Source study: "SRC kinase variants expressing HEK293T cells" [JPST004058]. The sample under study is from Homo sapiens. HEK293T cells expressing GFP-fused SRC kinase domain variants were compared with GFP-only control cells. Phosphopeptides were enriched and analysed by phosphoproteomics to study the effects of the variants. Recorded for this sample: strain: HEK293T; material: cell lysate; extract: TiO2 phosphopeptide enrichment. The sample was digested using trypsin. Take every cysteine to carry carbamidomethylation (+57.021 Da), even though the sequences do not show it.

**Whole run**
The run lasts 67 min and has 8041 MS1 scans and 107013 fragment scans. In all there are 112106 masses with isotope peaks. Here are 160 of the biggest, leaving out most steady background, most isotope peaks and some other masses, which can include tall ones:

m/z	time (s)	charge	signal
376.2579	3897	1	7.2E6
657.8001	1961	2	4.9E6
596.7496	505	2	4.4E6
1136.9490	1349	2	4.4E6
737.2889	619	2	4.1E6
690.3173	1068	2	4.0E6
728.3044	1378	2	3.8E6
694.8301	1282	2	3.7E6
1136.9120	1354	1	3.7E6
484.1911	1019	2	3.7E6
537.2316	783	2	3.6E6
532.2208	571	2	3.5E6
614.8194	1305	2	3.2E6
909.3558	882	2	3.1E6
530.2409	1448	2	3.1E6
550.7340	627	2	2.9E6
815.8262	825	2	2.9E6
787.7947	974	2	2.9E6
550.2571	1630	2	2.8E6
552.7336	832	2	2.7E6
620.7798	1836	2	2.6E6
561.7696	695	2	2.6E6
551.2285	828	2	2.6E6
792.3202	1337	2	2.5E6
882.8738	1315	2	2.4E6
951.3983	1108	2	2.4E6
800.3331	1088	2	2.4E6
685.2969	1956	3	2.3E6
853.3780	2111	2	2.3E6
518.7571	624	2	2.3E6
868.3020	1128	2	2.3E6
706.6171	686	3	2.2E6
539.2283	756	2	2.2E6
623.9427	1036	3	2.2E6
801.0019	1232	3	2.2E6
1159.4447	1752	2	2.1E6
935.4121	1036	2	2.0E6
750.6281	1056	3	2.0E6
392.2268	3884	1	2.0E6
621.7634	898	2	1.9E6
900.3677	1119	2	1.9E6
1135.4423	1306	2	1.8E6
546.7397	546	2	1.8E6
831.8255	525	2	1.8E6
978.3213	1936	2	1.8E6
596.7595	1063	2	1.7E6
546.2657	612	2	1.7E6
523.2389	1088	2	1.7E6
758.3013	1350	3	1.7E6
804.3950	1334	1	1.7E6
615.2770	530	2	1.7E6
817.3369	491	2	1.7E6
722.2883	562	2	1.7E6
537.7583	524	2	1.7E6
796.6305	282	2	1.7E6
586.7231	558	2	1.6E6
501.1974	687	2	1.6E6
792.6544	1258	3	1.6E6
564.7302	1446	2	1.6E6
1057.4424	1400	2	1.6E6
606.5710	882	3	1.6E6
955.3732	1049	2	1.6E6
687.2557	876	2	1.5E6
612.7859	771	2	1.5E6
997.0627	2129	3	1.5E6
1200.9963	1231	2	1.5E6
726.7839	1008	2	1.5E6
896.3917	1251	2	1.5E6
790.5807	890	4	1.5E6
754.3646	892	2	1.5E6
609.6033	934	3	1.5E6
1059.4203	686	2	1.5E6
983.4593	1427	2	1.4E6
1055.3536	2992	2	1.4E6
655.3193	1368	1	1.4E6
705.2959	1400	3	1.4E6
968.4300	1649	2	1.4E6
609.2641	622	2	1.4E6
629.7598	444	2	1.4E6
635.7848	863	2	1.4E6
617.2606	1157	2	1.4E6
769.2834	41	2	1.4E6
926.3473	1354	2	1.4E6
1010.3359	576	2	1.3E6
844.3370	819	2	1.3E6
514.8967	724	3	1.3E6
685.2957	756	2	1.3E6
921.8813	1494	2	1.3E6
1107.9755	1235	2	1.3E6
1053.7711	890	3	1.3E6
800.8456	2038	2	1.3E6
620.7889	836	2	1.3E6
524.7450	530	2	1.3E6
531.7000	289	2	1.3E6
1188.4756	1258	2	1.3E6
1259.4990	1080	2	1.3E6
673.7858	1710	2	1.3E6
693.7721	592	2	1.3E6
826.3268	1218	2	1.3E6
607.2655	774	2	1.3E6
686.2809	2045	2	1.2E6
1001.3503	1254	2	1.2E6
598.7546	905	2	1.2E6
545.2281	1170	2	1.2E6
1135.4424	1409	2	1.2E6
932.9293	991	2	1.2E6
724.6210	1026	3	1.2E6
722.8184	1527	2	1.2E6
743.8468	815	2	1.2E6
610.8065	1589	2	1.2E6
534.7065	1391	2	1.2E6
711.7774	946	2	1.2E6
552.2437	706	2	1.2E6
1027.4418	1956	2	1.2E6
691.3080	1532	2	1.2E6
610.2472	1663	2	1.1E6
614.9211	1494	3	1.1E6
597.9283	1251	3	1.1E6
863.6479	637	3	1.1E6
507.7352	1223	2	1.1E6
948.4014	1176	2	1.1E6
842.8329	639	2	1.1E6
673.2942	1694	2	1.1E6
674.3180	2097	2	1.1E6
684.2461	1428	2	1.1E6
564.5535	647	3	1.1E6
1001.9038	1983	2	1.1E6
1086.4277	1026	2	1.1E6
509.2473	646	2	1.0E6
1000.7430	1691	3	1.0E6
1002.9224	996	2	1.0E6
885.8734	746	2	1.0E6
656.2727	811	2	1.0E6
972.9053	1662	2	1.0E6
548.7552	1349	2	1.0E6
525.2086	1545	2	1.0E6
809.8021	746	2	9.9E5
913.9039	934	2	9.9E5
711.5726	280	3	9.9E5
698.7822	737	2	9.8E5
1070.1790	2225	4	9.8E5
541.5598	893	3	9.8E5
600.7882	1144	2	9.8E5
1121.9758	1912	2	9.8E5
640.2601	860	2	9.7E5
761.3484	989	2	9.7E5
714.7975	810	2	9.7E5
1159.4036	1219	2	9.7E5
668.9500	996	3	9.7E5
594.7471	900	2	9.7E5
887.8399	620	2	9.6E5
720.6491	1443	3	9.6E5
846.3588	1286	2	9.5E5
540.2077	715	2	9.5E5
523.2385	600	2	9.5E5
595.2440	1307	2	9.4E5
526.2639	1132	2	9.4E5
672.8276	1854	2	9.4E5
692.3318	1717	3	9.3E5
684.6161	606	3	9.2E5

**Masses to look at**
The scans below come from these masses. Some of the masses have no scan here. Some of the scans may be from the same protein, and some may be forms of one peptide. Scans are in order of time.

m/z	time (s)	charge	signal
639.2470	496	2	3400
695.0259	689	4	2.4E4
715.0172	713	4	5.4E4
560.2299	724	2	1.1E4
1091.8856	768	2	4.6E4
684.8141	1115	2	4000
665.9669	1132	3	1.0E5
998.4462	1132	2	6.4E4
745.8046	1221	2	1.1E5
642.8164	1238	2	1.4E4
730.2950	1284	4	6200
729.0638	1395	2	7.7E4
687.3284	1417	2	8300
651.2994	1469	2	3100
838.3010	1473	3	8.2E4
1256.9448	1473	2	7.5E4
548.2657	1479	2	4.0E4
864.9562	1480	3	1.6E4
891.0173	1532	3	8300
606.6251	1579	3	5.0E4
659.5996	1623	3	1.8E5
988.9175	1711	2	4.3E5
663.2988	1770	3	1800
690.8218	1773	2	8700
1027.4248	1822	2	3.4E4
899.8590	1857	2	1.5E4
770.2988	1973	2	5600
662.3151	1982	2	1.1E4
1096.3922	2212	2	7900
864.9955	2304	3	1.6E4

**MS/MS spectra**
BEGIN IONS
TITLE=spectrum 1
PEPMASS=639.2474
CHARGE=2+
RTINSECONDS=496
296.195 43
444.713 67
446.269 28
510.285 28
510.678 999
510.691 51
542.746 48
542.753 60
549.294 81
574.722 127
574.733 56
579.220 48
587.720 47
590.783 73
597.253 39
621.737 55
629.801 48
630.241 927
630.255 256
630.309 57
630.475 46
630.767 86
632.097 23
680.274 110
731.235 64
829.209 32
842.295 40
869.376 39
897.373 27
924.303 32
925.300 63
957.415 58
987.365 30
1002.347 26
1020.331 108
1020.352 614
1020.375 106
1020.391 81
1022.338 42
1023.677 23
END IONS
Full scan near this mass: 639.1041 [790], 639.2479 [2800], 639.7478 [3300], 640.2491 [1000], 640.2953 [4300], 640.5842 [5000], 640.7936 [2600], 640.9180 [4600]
Peaks accounted for: 579.220 y4 | 680.274 y5 | 1020.352 y7 | 510.678 y7^2 | 574.722 y8^2 | 1002.347 y7-H2O | 630.241 p-H2O^2
Candidate peptides: {"EKPY(+79.97)TCEDR": 0.98}

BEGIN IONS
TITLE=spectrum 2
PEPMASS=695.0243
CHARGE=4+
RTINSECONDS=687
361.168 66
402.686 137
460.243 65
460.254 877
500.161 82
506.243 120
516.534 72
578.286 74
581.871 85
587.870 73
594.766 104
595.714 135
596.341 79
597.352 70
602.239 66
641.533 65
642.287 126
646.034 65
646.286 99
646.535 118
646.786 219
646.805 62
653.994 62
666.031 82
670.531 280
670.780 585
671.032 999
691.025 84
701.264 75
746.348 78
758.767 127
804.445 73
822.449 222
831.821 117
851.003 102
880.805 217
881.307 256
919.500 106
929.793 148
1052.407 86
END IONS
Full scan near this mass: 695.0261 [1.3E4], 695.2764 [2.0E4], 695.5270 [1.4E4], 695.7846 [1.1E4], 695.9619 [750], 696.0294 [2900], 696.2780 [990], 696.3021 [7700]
Peaks accounted for: 596.341 y5 | 822.449 y7 | 919.500 y8 | 460.254 y8^2 | 646.805 y11^2 | 506.243 b4 | 929.793 b16^2 | 804.445 y7-H2O | 402.686 b8-H3PO4^2 | 758.767 b14-H3PO4^2 | 880.805 b16-H3PO4^2 | 670.531 p-H3PO4^4 | 670.780 p-H3PO4^4+i | 671.032 p-H3PO4^4+2i | 881.307 b16-H3PO4^2+i
Candidate peptides: {"DRPHAS(+79.97)GTDGDES(+79.97)EEDPPEHKPSK": 0.45, "DRPHASGT(+79.97)DGDES(+79.97)EEDPPEHKPSK": 0.35, "DRPHAS(+79.97)GT(+79.97)DGDESEEDPPEHKPSK": 0.10}

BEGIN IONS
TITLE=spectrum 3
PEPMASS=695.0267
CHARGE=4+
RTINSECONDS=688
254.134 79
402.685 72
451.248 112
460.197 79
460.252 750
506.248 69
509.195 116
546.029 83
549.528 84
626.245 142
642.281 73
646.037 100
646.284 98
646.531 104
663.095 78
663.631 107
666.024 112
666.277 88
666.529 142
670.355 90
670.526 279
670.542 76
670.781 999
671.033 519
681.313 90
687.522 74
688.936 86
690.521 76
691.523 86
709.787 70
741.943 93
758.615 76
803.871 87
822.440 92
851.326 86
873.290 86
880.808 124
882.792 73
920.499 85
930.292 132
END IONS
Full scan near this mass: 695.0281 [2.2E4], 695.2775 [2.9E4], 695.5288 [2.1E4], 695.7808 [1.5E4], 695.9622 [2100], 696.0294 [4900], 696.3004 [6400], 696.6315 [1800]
Peaks accounted for: 822.440 y7 | 460.252 y8^2 | 506.248 b4 | 509.195 b9^2 | 451.248 y8-H2O^2 | 681.313 y12-H3PO4^2 | 402.685 b8-H3PO4^2 | 460.197 b9-H3PO4^2 | 880.808 b16-H3PO4^2 | 670.526 p-H3PO4^4 | 690.521 p-H2O^4
Candidate peptides: {"DRPHAS(+79.97)GTDGDES(+79.97)EEDPPEHKPSK": 0.70, "DRPHASGT(+79.97)DGDES(+79.97)EEDPPEHKPSK": 0.15, "something unlisted": 0.15}

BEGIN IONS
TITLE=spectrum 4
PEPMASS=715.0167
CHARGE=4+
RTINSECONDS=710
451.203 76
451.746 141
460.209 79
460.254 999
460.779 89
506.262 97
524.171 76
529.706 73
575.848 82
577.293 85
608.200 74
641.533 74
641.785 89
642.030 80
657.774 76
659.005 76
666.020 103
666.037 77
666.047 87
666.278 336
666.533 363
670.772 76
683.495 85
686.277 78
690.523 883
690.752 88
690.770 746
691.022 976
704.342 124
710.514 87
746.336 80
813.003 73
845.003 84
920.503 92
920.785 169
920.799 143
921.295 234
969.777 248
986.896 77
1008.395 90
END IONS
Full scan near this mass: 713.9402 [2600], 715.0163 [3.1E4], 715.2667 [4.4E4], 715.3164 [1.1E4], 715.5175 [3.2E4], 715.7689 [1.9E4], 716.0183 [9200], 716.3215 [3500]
Peaks accounted for: 460.254 y8^2 | 577.293 b5 | 969.777 b16^2 | 451.746 y8-NH3^2 | 1008.395 y18-H3PO4^2 | 920.785 b16-H3PO4^2 | 690.523 p-H3PO4^4 | 710.514 p-H2O^4 | 690.770 p-H3PO4^4+i | 691.022 p-H3PO4^4+2i | 921.295 b16-H3PO4^2+i
Candidate peptides: {"DRPHAS(+79.97)GT(+79.97)DGDES(+79.97)EEDPPEHKPSK": 0.30, "something unlisted": 0.70}

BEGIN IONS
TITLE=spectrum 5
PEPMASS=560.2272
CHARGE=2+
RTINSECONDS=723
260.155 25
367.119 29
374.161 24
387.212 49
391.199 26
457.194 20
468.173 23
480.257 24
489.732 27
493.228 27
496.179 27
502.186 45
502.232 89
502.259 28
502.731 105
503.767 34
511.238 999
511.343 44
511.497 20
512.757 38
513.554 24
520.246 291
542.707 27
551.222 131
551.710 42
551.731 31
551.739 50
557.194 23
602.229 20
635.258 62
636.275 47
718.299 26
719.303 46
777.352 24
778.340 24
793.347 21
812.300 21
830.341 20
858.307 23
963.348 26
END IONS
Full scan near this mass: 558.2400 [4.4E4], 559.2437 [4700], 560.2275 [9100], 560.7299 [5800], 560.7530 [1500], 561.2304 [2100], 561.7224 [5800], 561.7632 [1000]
Peaks accounted for: 391.199 y3 | 520.246 y4 | 635.258 y5 | 963.348 y7 | 858.307 b6 | 374.161 y3-NH3 | 718.299 y6-H3PO4 | 387.212 b3-H3PO4 | 468.173 b3-NH3 | 502.232 b4-H3PO4 | 457.194 a3 | 511.238 p-H3PO4^2 | 551.222 p-H2O^2 | 551.710 p-NH3^2
Candidate peptides: {"RFT(+79.97)DEESR": 0.95, "RFTDEES(+79.97)R": 0.05}

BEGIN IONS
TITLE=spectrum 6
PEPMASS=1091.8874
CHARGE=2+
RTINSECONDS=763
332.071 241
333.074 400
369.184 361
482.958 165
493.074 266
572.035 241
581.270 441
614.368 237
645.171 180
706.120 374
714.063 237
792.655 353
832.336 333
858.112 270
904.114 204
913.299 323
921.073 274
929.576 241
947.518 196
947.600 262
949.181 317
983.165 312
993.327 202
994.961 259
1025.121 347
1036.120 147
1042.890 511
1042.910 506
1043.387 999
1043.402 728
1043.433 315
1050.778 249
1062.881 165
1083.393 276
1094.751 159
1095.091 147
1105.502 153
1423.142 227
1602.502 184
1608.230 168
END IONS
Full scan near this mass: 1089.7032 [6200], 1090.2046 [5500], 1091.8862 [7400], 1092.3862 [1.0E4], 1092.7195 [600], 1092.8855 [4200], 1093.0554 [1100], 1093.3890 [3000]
Peaks accounted for: 832.336 y5 | 1602.502 y11 | 369.184 b3 | 581.270 b5 | 1042.890 p-H3PO4^2 | 1043.387 p-H3PO4^2+i
Candidate peptides: {"RPDPDS(+79.97)DEDEDY(+79.97)ERER": 0.60, "something unlisted": 0.40}

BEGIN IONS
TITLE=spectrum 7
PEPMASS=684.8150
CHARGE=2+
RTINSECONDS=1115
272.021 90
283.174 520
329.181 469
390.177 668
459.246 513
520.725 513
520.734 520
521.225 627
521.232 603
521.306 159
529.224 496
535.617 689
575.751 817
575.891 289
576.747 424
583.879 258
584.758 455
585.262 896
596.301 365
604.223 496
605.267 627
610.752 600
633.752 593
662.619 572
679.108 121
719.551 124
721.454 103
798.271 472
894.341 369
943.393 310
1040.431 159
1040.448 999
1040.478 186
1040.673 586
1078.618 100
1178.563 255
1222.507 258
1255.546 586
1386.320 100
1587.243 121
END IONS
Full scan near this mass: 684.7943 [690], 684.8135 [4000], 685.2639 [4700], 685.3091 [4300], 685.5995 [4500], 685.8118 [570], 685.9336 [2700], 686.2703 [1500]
Peaks accounted for: 943.393 y7 | 1040.448 y8 | 520.725 y8^2 | 584.758 y9^2 | 1255.546 y10 | 329.181 b3 | 1222.507 b10 | 575.751 y9-H2O^2 | 521.225 y8^2+i
Candidate peptides: {"LSQPSEVTHY(+79.97)K": 0.95}

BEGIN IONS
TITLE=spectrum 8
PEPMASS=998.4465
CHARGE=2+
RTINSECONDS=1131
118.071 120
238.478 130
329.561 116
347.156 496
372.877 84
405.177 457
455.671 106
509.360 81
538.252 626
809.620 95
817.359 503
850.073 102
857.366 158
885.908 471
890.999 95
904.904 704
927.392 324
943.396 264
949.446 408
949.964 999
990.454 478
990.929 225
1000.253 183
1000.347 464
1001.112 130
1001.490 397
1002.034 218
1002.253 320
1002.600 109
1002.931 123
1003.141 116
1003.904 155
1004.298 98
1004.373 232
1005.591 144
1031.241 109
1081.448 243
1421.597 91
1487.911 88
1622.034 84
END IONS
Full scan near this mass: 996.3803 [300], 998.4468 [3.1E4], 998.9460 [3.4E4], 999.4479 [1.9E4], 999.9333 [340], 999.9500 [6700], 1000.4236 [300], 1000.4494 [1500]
Peaks accounted for: 943.396 y7 | 347.156 b4 | 817.359 b9 | 949.446 p-H3PO4^2
Candidate peptides: {"TSSAQVEGGVHSLHS(+79.97)YEK": 0.35, "TSSAQVEGGVHSLHSY(+79.97)EK": 0.20, "TSSAQVEGGVHS(+79.97)LHSYEK": 0.05, "something unlisted": 0.40}

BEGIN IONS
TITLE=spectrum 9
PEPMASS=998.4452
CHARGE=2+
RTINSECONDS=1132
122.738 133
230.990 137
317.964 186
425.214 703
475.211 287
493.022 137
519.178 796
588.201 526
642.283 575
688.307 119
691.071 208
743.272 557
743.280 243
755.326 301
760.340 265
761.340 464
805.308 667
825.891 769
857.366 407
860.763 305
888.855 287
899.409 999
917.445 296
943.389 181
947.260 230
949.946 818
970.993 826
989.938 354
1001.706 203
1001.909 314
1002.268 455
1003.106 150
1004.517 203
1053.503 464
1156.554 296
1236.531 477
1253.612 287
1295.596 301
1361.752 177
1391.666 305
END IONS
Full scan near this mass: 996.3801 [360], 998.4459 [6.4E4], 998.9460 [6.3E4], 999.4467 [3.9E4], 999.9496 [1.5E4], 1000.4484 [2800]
Peaks accounted for: 519.178 y3 | 743.280 y5 | 943.389 y7 | 1236.531 y10 | 761.340 y13^2 | 475.211 b5 | 760.340 b8 | 1053.503 b11 | 1253.612 b13 | 588.201 y4-H2O | 899.409 b10-NH3 | 989.938 p-NH3^2 | 425.214 internal SLHS
Candidate peptides: {"TSSAQVEGGVHSLHSY(+79.97)EK": 0.90}

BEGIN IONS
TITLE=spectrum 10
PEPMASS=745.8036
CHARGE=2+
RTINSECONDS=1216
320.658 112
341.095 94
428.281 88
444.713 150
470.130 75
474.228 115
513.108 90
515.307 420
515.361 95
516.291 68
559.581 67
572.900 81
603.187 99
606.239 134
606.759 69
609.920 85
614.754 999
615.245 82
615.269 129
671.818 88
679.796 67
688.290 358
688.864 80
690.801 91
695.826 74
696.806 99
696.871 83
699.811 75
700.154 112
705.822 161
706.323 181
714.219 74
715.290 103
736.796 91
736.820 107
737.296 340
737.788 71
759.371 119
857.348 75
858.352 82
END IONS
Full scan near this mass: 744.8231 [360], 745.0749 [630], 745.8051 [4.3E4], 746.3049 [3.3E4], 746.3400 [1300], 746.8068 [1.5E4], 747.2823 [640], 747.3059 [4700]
Peaks accounted for: 515.307 y4 | 759.371 y6 | 444.713 y7^2 | 614.754 y9^2 | 688.290 y10^2 | 603.187 b4 | 606.239 y9-NH3^2 | 714.219 b5-H2O | 736.796 p-H2O^2 | 737.296 p-NH3^2 | 470.130 internal PY(+79.97)E
Candidate peptides: {"DFPY(+79.97)EEDSRPR": 0.99}

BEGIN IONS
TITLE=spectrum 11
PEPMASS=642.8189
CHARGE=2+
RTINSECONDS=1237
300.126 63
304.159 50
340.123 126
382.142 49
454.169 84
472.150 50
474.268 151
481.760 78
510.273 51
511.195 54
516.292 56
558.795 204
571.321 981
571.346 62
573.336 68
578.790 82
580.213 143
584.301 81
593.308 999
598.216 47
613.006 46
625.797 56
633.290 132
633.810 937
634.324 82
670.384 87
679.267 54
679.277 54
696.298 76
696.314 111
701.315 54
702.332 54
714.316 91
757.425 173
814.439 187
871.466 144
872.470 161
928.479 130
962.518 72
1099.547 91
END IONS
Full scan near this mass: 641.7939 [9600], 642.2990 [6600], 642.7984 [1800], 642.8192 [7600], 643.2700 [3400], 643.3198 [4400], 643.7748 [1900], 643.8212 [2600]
Peaks accounted for: 304.159 y2 | 474.268 y4 | 571.321 y5 | 670.384 y6 | 757.425 y7 | 814.439 y8 | 871.466 y9 | 928.479 y10 | 1099.547 y13 | 578.790 y14^2 | 300.126 b4 | 714.316 b10 | 340.123 b5-NH3 | 454.169 b7-NH3 | 511.195 b8-NH3 | 598.216 b9-NH3 | 696.314 b10-H2O | 633.810 p-H2O^2 | 872.470 y9+i
Candidate peptides: {"QGGGGGGGSVPGIER": 0.99}

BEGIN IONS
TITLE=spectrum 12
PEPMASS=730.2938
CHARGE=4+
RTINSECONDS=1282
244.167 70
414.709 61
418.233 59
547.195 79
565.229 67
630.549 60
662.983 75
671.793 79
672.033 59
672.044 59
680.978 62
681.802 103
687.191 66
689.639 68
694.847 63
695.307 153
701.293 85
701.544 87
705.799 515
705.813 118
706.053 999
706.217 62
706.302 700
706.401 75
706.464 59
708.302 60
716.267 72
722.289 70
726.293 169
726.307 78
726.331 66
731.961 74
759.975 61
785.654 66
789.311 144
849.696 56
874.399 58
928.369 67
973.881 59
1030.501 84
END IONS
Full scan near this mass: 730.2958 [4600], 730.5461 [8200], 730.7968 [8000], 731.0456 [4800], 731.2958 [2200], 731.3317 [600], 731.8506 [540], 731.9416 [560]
Peaks accounted for: 244.167 y2 | 874.399 y8 | 1030.501 y10 | 695.307 y18^3 | 973.881 b16-H3PO4^2 | 705.799 p-H3PO4^4 | 706.053 p-H3PO4^4+i | 706.302 p-H3PO4^4+2i
Candidate peptides: {"HHY(+79.97)DSDEKS(+79.97)ETRENGVTDDLDAPK": 0.20, "HHY(+79.97)DS(+79.97)DEKSETRENGVTDDLDAPK": 0.20, "HHYDS(+79.97)DEKS(+79.97)ETRENGVTDDLDAPK": 0.05, "HHY(+79.97)DSDEKSET(+79.97)RENGVTDDLDAPK": 0.05, "something unlisted": 0.50}

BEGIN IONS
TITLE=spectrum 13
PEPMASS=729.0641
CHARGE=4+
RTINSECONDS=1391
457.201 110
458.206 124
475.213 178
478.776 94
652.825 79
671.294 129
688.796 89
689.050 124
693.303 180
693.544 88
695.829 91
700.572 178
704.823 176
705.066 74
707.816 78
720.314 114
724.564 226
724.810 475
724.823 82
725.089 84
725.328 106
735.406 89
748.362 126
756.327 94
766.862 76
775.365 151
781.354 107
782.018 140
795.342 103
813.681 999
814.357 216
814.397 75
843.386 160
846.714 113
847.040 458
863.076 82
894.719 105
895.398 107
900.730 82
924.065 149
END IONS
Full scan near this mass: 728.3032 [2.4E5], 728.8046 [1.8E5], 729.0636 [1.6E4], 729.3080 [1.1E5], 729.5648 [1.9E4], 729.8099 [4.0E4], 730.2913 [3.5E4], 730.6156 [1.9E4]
Peaks accounted for: none made
Candidate peptides: no peptide assigned

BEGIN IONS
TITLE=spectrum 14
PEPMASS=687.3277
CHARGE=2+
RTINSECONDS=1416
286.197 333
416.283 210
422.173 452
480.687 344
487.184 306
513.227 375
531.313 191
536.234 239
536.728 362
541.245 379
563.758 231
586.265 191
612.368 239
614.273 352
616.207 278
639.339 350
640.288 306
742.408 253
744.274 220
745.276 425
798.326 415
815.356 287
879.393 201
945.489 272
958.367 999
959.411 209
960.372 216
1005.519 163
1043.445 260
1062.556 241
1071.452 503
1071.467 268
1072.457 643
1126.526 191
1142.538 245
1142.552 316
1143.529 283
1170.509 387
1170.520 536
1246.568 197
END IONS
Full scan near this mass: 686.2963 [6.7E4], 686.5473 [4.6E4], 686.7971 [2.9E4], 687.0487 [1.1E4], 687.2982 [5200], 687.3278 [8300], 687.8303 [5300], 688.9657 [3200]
Peaks accounted for: 416.283 y4 | 531.313 y5 | 616.207 b4 | 744.274 b5 | 422.173 b6^2 | 958.367 b7 | 1071.452 b8 | 536.234 b8^2 | 1170.520 b9 | 614.273 b10^2 | 612.368 y6-H2O | 1072.457 b8+i
Candidate peptides: {"SRY(+79.97)EQVDLVGK": 0.99}

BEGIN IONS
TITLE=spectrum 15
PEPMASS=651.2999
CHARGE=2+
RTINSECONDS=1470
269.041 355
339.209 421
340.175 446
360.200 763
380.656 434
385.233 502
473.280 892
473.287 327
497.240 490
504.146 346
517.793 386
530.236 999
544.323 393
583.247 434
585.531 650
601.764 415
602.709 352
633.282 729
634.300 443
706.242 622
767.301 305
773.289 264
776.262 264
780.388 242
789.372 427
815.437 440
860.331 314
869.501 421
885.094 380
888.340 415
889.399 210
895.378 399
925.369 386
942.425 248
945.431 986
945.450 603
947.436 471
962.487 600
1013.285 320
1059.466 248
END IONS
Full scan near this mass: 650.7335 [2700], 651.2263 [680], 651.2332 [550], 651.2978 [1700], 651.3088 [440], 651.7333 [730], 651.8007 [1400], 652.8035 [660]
Peaks accounted for: 360.200 y4 | 473.280 y5 | 544.323 y6 | 945.431 y9 | 1059.466 y10 | 530.236 y10^2 | 497.240 b5-H2O | 925.369 b8-NH3
Candidate peptides: {"ELNGTY(+79.97)AIAGGR": 0.75, "ELNGT(+79.97)YAIAGGR": 0.15}

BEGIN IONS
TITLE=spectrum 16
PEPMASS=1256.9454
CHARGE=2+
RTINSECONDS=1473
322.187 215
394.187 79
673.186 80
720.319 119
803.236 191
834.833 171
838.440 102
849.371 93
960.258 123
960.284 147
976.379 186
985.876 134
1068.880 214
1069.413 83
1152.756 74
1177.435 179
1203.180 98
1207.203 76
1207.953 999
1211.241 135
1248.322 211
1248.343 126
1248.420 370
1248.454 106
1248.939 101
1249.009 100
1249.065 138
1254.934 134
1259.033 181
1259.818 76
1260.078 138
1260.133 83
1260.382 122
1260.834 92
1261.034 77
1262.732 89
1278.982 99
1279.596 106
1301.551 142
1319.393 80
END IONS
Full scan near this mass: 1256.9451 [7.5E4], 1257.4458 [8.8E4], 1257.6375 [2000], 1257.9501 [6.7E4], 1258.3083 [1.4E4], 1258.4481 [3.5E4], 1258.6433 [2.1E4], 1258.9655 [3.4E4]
Peaks accounted for: 322.187 y2 | 849.371 y5 | 834.833 y12^2 | 1068.880 y16^2 | 673.186 b5 | 960.258 b8 | 1319.393 b11 | 976.379 y15-H2O^2 | 1207.953 p-H3PO4^2 | 1248.420 p-NH3^2
Candidate peptides: {"FNDS(+79.97)EGDDTEETEDY(+79.97)RQFR": 0.90}

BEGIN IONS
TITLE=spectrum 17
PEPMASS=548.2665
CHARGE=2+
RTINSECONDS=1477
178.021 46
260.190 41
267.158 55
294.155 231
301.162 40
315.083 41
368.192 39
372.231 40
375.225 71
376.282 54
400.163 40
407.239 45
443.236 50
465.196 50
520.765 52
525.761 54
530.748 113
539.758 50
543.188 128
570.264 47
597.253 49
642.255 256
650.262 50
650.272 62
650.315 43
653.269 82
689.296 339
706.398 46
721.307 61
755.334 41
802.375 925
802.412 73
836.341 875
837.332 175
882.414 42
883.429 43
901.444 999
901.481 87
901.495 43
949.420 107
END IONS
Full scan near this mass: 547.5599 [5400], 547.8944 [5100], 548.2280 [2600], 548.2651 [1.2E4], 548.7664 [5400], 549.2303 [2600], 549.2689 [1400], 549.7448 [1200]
Peaks accounted for: 375.225 y3 | 689.296 y5 | 802.375 y6 | 901.444 y7 | 294.155 b3 | 407.239 b4 | 650.272 b5 | 721.307 b6 | 836.341 b7 | 949.420 b8 | 883.429 y7-H2O | 539.758 p-NH3^2 | 543.188 internal LY(+79.97)AD
Candidate peptides: {"GHVLY(+79.97)ADIK": 0.99}

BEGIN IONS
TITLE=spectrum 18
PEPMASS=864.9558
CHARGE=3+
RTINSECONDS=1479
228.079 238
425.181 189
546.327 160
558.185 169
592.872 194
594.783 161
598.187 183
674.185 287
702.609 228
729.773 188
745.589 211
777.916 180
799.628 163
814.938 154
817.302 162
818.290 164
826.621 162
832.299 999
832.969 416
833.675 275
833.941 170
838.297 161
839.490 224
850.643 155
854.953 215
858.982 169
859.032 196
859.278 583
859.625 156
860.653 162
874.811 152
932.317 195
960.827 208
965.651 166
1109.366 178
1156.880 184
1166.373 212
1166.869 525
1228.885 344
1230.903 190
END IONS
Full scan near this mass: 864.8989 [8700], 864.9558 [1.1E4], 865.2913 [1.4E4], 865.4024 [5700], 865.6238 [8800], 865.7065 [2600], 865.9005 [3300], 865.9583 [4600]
Peaks accounted for: 817.302 y11^2 | 874.811 y12^2 | 932.317 y13^2 | 960.827 y14^2 | 1166.373 y17^2 | 777.916 y17^3 | 832.299 p-H3PO4^3 | 859.278 p-NH3^3 | 1166.869 y17^2+i
Candidate peptides: {"FNDS(+79.97)EGDDTEET(+79.97)EDY(+79.97)RQFR": 0.35, "FNDS(+79.97)EGDDT(+79.97)EETEDY(+79.97)RQFR": 0.30, "FNDS(+79.97)EGDDT(+79.97)EET(+79.97)EDYRQFR": 0.05, "something unlisted": 0.30}

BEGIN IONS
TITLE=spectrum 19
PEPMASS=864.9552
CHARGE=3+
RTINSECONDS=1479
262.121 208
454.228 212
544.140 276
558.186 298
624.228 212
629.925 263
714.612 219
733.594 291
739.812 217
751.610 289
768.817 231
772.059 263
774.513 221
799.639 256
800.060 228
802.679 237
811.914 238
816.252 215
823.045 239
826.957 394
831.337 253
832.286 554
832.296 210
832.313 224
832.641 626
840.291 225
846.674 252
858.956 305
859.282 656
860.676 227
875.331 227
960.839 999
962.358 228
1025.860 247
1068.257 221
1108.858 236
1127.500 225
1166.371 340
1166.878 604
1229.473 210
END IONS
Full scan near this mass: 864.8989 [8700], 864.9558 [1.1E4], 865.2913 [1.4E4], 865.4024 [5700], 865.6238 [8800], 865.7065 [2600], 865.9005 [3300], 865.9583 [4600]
Peaks accounted for: 960.839 y14^2 | 1108.858 y16^2 | 1166.371 y17^2 | 262.121 b2 | 544.140 b4 | 832.296 p-H3PO4^3 | 858.956 p-H2O^3 | 859.282 p-NH3^3 | 1166.878 y17^2+i
Candidate peptides: {"FNDS(+79.97)EGDDT(+79.97)EETEDY(+79.97)RQFR": 0.25, "FNDS(+79.97)EGDDTEET(+79.97)EDY(+79.97)RQFR": 0.25, "FNDS(+79.97)EGDDT(+79.97)EET(+79.97)EDYRQFR": 0.05, "something unlisted": 0.45}

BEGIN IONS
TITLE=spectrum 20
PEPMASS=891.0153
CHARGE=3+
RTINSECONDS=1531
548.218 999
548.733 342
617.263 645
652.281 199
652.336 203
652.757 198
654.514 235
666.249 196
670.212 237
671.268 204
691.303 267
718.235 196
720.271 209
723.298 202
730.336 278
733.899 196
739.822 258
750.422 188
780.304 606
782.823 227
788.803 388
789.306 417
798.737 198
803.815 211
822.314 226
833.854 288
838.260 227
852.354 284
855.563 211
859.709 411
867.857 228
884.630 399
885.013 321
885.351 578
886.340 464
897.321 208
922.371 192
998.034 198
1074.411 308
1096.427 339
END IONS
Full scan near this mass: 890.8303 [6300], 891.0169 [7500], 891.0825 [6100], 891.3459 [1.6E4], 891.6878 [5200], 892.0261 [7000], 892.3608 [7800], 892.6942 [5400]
Peaks accounted for: 730.336 y6 | 897.321 y7 | 548.218 y9^2 | 1074.411 y19^2 | 666.249 b11^2 | 788.803 b14^2 | 617.263 b11-H3PO4^2 | 739.822 b14-H3PO4^2 | 780.304 b14-NH3^2 | 922.371 b17-H3PO4^2 | 885.013 p-H2O^3 | 885.351 p-NH3^3 | 789.306 b14^2+i
Candidate peptides: {"S(+79.97)RSLSNS(+79.97)NPDISGTPTS(+79.97)PDDEVR": 0.10, "S(+79.97)RSLS(+79.97)NSNPDISGTPTS(+79.97)PDDEVR": 0.10, "S(+79.97)RS(+79.97)LSNSNPDISGTPTS(+79.97)PDDEVR": 0.05, "SRSLS(+79.97)NS(+79.97)NPDISGTPTS(+79.97)PDDEVR": 0.05, "something unlisted": 0.70}

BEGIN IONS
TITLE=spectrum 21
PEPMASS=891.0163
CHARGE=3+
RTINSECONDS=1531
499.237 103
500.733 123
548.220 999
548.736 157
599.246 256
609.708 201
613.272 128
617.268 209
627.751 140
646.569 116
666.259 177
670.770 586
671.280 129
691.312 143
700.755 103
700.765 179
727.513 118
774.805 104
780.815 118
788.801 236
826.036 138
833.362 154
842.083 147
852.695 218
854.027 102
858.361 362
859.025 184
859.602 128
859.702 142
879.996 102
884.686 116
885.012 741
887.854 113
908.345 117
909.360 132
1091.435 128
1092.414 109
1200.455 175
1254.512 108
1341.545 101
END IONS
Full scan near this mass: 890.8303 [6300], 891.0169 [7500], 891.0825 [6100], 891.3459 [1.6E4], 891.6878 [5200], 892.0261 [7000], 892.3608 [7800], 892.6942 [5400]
Peaks accounted for: none made
Candidate peptides: unassigned

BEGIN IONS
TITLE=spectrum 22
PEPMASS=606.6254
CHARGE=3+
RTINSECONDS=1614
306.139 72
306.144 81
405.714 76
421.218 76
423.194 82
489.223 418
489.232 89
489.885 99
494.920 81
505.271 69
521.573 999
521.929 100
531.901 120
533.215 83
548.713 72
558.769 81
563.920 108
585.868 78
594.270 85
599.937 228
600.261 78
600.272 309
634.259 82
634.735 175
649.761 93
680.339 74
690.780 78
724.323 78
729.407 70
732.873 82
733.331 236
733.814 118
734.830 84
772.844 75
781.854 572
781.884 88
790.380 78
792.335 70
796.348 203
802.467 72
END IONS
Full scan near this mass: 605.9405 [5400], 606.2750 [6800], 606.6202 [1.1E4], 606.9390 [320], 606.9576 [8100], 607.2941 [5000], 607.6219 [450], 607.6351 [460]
Peaks accounted for: 733.331 y11^2 | 781.854 y12^2 | 521.573 y12^3 | 724.323 y11-H2O^2 | 772.844 y12-H2O^2
Candidate peptides: {"AAIPPPVY(+79.97)EEQDRPR": 0.60, "something unlisted": 0.40}

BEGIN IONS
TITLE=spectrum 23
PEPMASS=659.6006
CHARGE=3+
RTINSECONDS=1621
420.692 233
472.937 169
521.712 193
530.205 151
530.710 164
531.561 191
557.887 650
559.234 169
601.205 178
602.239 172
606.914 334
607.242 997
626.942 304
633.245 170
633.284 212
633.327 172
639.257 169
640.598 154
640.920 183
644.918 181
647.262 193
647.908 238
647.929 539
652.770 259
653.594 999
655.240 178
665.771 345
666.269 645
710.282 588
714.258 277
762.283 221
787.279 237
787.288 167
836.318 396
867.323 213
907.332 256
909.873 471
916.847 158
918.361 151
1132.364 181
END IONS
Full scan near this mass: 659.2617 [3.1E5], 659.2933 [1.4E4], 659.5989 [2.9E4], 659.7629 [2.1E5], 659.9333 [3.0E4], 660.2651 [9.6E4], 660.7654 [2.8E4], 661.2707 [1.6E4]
Peaks accounted for: 647.262 y4 | 762.283 y5 | 918.361 y7 | 652.770 y10^2 | 710.282 y11^2 | 836.318 y13^2 | 557.887 y13^3 | 909.873 y14^2 | 530.205 b9^2 | 665.771 b12^2 | 787.279 b13^2 | 655.240 b6-H2O | 907.332 b15-NH3^2 | 626.942 p-H3PO4^3 | 653.594 p-H2O^3 | 530.710 b9^2+i
Candidate peptides: {"GTFHDDRDDGVDY(+79.97)WAK": 0.99}

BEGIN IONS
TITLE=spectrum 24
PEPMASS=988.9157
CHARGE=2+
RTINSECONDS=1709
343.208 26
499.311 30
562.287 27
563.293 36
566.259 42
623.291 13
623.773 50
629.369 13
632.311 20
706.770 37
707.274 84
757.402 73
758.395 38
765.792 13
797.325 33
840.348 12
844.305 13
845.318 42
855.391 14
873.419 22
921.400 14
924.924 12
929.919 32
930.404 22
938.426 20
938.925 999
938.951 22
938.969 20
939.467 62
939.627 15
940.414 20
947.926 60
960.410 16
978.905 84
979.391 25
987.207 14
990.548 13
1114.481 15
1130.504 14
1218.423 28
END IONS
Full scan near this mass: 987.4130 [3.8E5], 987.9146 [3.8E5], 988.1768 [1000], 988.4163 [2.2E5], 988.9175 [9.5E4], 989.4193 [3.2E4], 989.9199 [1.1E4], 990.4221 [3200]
Peaks accounted for: 343.208 y3 | 940.414 y8 | 1218.423 b10 | 845.318 y15-H2O^2 | 765.792 b13-NH3^2
Candidate peptides: {"IRGMSNCSMT(+79.97)PMTSAPR": 0.20, "IRGMSNCS(+79.97)MTPMTSAPR": 0.15, "IRGMS(+79.97)NCSMTPMTSAPR": 0.10, "IRGMSNCSMTPMTS(+79.97)APR": 0.05, "something unlisted": 0.50}

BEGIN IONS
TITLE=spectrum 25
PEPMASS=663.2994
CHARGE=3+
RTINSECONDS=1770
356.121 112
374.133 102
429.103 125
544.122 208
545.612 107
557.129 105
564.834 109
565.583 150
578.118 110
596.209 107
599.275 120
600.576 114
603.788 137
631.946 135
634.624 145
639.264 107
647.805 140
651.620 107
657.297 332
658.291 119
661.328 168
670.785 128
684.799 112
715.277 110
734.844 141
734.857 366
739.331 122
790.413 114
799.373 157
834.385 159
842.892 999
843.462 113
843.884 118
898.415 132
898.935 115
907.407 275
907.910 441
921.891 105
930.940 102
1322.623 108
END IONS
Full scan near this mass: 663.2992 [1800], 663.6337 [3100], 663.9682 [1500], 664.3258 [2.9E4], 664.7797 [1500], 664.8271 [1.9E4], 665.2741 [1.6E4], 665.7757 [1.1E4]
Peaks accounted for: 661.328 y10^2 | 734.857 y11^2 | 799.373 y12^2 | 842.892 y13^2 | 907.407 y14^2 | 834.385 y13-NH3^2 | 898.415 y14-H2O^2 | 657.297 p-H2O^3 | 907.910 y14^2+i
Candidate peptides: {"SSESEFTQY(+79.97)TTHHILK": 0.90}

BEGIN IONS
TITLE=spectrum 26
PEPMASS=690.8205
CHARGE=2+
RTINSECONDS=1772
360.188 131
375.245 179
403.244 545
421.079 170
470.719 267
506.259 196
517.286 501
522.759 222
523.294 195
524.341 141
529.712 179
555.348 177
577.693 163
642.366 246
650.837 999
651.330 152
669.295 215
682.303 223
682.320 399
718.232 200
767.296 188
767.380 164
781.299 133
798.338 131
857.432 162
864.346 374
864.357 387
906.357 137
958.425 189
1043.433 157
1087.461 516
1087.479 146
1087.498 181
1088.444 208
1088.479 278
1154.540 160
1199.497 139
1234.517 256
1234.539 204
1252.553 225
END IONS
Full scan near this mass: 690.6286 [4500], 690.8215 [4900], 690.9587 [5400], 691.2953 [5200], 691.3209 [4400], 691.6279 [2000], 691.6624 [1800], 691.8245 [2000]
Peaks accounted for: 767.296 y5 | 864.357 y6 | 403.244 b3 | 517.286 b4 | 958.425 b7 | 1087.461 b8 | 1234.539 b9 | 506.259 y4-H2O | 375.245 a3 | 682.303 p-NH3^2
Candidate peptides: {"RVFNPY(+79.97)TEFK": 0.98}

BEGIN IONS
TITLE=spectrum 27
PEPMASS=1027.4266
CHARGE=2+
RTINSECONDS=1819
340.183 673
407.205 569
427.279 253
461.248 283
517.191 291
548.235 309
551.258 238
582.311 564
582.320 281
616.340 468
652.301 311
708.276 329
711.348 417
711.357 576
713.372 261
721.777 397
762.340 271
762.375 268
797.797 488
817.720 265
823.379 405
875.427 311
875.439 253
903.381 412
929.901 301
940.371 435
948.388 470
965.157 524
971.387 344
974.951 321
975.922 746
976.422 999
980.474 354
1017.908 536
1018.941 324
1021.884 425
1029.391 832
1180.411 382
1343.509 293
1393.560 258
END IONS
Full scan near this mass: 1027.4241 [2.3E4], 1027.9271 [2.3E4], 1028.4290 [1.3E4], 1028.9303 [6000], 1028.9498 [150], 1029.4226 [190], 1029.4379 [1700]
Peaks accounted for: 1180.411 y10 | 1343.509 y11 | 340.183 b3 | 582.311 b5 | 711.357 b6
Candidate peptides: {"LPEIEEYY(+79.97)DGNTSSNSR": 0.55, "LPEIEEYYDGNTS(+79.97)SNSR": 0.10, "LPEIEEYYDGNTSS(+79.97)NSR": 0.10, "LPEIEEYYDGNTSSNS(+79.97)R": 0.10, "something unlisted": 0.15}

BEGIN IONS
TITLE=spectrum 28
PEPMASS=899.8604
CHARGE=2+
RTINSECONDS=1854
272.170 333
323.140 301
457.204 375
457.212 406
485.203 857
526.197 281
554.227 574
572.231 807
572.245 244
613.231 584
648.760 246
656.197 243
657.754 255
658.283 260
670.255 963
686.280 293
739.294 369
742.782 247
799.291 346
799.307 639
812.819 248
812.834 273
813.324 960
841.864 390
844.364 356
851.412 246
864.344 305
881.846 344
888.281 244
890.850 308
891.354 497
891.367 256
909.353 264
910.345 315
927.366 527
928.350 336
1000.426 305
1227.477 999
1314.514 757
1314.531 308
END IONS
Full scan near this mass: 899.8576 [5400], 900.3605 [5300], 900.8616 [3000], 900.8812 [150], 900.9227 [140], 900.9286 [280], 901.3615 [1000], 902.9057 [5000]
Peaks accounted for: 272.170 y2 | 526.197 y4 | 613.231 y5 | 670.255 y6 | 799.291 y7 | 927.366 y8 | 1227.477 y11 | 1314.514 y12 | 657.754 y12^2 | 739.294 y13^2 | 812.819 y14^2 | 485.203 b4 | 572.231 b5 | 686.280 b7 | 1000.426 b9 | 909.353 y8-H2O | 910.345 y8-NH3 | 648.760 y12-H2O^2 | 554.227 b5-H2O | 457.204 a4 | 658.283 a7 | 890.850 p-H2O^2 | 891.354 p-NH3^2
Candidate peptides: {"SSFYSGGWQEGSSS(+79.97)PR": 0.85, "SSFYSGGWQEGSS(+79.97)SPR": 0.10}

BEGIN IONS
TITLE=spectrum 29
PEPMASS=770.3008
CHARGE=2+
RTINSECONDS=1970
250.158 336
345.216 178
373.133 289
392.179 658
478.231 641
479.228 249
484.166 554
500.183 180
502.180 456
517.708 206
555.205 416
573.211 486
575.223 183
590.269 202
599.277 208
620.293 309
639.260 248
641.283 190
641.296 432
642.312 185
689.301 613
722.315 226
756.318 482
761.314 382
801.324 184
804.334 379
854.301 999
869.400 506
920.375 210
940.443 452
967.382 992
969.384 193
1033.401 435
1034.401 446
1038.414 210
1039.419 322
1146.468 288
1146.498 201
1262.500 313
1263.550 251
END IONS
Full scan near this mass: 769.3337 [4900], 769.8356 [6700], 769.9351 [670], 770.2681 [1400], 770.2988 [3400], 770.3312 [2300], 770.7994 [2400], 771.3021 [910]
Peaks accounted for: 854.301 y6 | 967.382 y7 | 1038.414 y8 | 373.133 b3 | 502.180 b4 | 573.211 b5 | 801.324 b7 | 478.231 y4-H3PO4 | 641.296 y5-H3PO4 | 756.318 y6-H3PO4 | 869.400 y7-H3PO4 | 940.443 y8-H3PO4 | 575.223 y9-H2O^2 | 599.277 y10-H3PO4^2 | 639.260 y10-H2O^2 | 484.166 b4-H2O | 555.205 b5-H2O | 392.179 internal LDY
Candidate peptides: {"EDQEALDYFS(+79.97)DK": 0.99}

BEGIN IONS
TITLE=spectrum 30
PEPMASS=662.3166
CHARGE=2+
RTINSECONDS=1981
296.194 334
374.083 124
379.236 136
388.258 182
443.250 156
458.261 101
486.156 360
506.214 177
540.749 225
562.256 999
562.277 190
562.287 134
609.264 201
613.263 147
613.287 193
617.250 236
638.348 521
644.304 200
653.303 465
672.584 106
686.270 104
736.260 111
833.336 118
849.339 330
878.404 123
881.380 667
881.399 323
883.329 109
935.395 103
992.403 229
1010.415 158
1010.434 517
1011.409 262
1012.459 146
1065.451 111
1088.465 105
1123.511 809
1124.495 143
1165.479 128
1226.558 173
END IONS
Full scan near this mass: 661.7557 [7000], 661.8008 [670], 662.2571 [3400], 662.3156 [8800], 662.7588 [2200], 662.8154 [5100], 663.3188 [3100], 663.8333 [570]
Peaks accounted for: 388.258 y3 | 638.348 y5 | 881.380 y6 | 1010.415 y7 | 1123.511 y8 | 562.256 y8^2 | 443.250 b4 | 686.270 b5 | 849.339 b6 | 458.261 y4-NH3 | 992.403 y7-H2O | 296.194 b3-H2O | 653.303 p-H2O^2
Candidate peptides: {"VTIEY(+79.97)YSQLK": 0.99}

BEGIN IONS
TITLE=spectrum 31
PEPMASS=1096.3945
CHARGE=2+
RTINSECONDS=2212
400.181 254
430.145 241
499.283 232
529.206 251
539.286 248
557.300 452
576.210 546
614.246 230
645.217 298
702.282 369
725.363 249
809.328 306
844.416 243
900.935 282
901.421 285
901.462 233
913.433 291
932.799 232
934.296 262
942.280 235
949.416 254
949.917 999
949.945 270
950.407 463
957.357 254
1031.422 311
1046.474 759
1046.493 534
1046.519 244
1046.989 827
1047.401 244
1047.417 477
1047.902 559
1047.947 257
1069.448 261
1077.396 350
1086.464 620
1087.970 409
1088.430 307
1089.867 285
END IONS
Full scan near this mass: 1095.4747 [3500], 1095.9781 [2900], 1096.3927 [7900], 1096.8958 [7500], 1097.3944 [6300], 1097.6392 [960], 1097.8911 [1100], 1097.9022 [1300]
Peaks accounted for: 576.210 y4 | 702.282 b6 | 1047.401 p-H3PO4^2 | 1047.902 p-H3PO4^2+i
Candidate peptides: {"AEGEWEDQEALDY(+79.97)FS(+79.97)DK": 0.60, "something unlisted": 0.40}

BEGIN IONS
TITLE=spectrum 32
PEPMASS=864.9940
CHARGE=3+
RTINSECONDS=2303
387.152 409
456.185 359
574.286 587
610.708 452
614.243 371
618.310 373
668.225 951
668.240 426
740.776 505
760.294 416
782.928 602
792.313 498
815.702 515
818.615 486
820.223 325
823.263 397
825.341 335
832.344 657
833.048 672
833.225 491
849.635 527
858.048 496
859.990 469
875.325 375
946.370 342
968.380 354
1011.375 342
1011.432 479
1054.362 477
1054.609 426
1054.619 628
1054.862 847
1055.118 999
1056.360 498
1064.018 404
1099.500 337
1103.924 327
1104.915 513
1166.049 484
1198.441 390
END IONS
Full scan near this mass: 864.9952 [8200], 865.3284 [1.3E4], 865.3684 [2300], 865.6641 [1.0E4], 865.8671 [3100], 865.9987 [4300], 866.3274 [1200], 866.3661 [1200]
Peaks accounted for: 610.708 y9^2 | 668.225 y10^2 | 760.294 y12^2 | 946.370 y15^2 | 1103.924 y17^2 | 387.152 b4 | 832.344 p-H3PO4^3
Candidate peptides: {"AEGEWEDQEALDY(+79.97)FS(+79.97)DKESGK": 0.50, "AEGEWEDQEALDY(+79.97)FSDKES(+79.97)GK": 0.30, "AEGEWEDQEALDYFS(+79.97)DKES(+79.97)GK": 0.10}

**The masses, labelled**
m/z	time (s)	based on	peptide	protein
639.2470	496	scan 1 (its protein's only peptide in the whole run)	EKPY(+79.97)TCEDR	ZNF721 (rests on one peptide)
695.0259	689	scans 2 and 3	DRPHAS(+79.97)GTDGDES(+79.97)EEDPPEHKPSK (site uncertain)	TGS1
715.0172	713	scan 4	DRPHAS(+79.97)GT(+79.97)DGDES(+79.97)EEDPPEHKPSK (only a guess)	TGS1, if the peptide is right
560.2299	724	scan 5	RFT(+79.97)DEESR (site uncertain)	BCLAF1
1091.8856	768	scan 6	RPDPDS(+79.97)DEDEDY(+79.97)ERER (uncertain)	RBM17, if the peptide is right
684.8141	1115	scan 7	LSQPSEVTHY(+79.97)K	ZBTB8A
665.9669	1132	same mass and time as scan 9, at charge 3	TSSAQVEGGVHSLHSY(+79.97)EK	IMPDH2
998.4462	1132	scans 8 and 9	TSSAQVEGGVHSLHSY(+79.97)EK	IMPDH2
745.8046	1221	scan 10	DFPY(+79.97)EEDSRPR	RBM17
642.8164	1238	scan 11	QGGGGGGGSVPGIER	HNRNPM
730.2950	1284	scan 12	HHY(+79.97)DSDEKS(+79.97)ETRENGVTDDLDAPK (only a guess)	DDX50, if the peptide is right
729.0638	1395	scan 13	unknown	-
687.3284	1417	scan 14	SRY(+79.97)EQVDLVGK	DDX50
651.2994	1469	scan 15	ELNGTY(+79.97)AIAGGR (site uncertain)	SYK
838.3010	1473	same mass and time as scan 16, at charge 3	FNDS(+79.97)EGDDTEETEDY(+79.97)RQFR	BCLAF1
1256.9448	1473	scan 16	FNDS(+79.97)EGDDTEETEDY(+79.97)RQFR	BCLAF1
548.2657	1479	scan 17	GHVLY(+79.97)ADIK	HNRNPM
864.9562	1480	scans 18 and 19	FNDS(+79.97)EGDDTEET(+79.97)EDY(+79.97)RQFR (only a guess)	BCLAF1, if the peptide is right
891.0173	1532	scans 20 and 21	S(+79.97)RSLSNS(+79.97)NPDISGTPTS(+79.97)PDDEVR (only a guess)	DOCK7, if the peptide is right
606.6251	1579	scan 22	AAIPPPVY(+79.97)EEQDRPR (uncertain)	RBM17, if the peptide is right
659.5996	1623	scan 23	GTFHDDRDDGVDY(+79.97)WAK	a variant or close relative of BCLAF1
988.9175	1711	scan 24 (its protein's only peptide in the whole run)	IRGMSNCSMT(+79.97)PMTSAPR (only a guess)	C12orf54, if the peptide is right (rests on one peptide)
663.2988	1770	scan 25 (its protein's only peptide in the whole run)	SSESEFTQY(+79.97)TTHHILK	ITPRID2 (rests on one peptide)
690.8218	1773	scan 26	RVFNPY(+79.97)TEFK	EFHD2
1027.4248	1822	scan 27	LPEIEEYY(+79.97)DGNTSSNSR (site uncertain)	DDX50
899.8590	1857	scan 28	SSFYSGGWQEGSSS(+79.97)PR (site uncertain)	ZBTB8A
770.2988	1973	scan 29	EDQEALDYFS(+79.97)DK	BCLAF1
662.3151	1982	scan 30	VTIEY(+79.97)YSQLK	ALDH9A1
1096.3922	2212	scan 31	AEGEWEDQEALDY(+79.97)FS(+79.97)DK (uncertain)	BCLAF1, if the peptide is right
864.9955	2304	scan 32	AEGEWEDQEALDY(+79.97)FS(+79.97)DKESGK (site uncertain)	BCLAF1

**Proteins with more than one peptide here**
- Scans 5, 16, 23, 29 and 32: 5 peptides of Bcl-2-associated transcription factor 1 (BCLAF1, Q9NYF8) or of its close relatives. Scans 18, 19 and 31 may belong here too.
- Scans 7 and 28: 2 peptides of Zinc finger and BTB domain-containing protein 8A (ZBTB8A, Q96BR9). These scans cover residues 148-163 and 215-225 of its 441 residues.
- Scans 11 and 17: 2 peptides of Heterogeneous nuclear ribonucleoprotein M (HNRNPM, P52272). These scans cover residues 389-403 and 677-685 of its 730 residues.
- Scans 14 and 27: 2 peptides of ATP-dependent RNA helicase DDX50 (DDX50, Q9BQ39). These scans cover residues 343-353 and 661-677 of its 737 residues. Scan 12 may belong here too.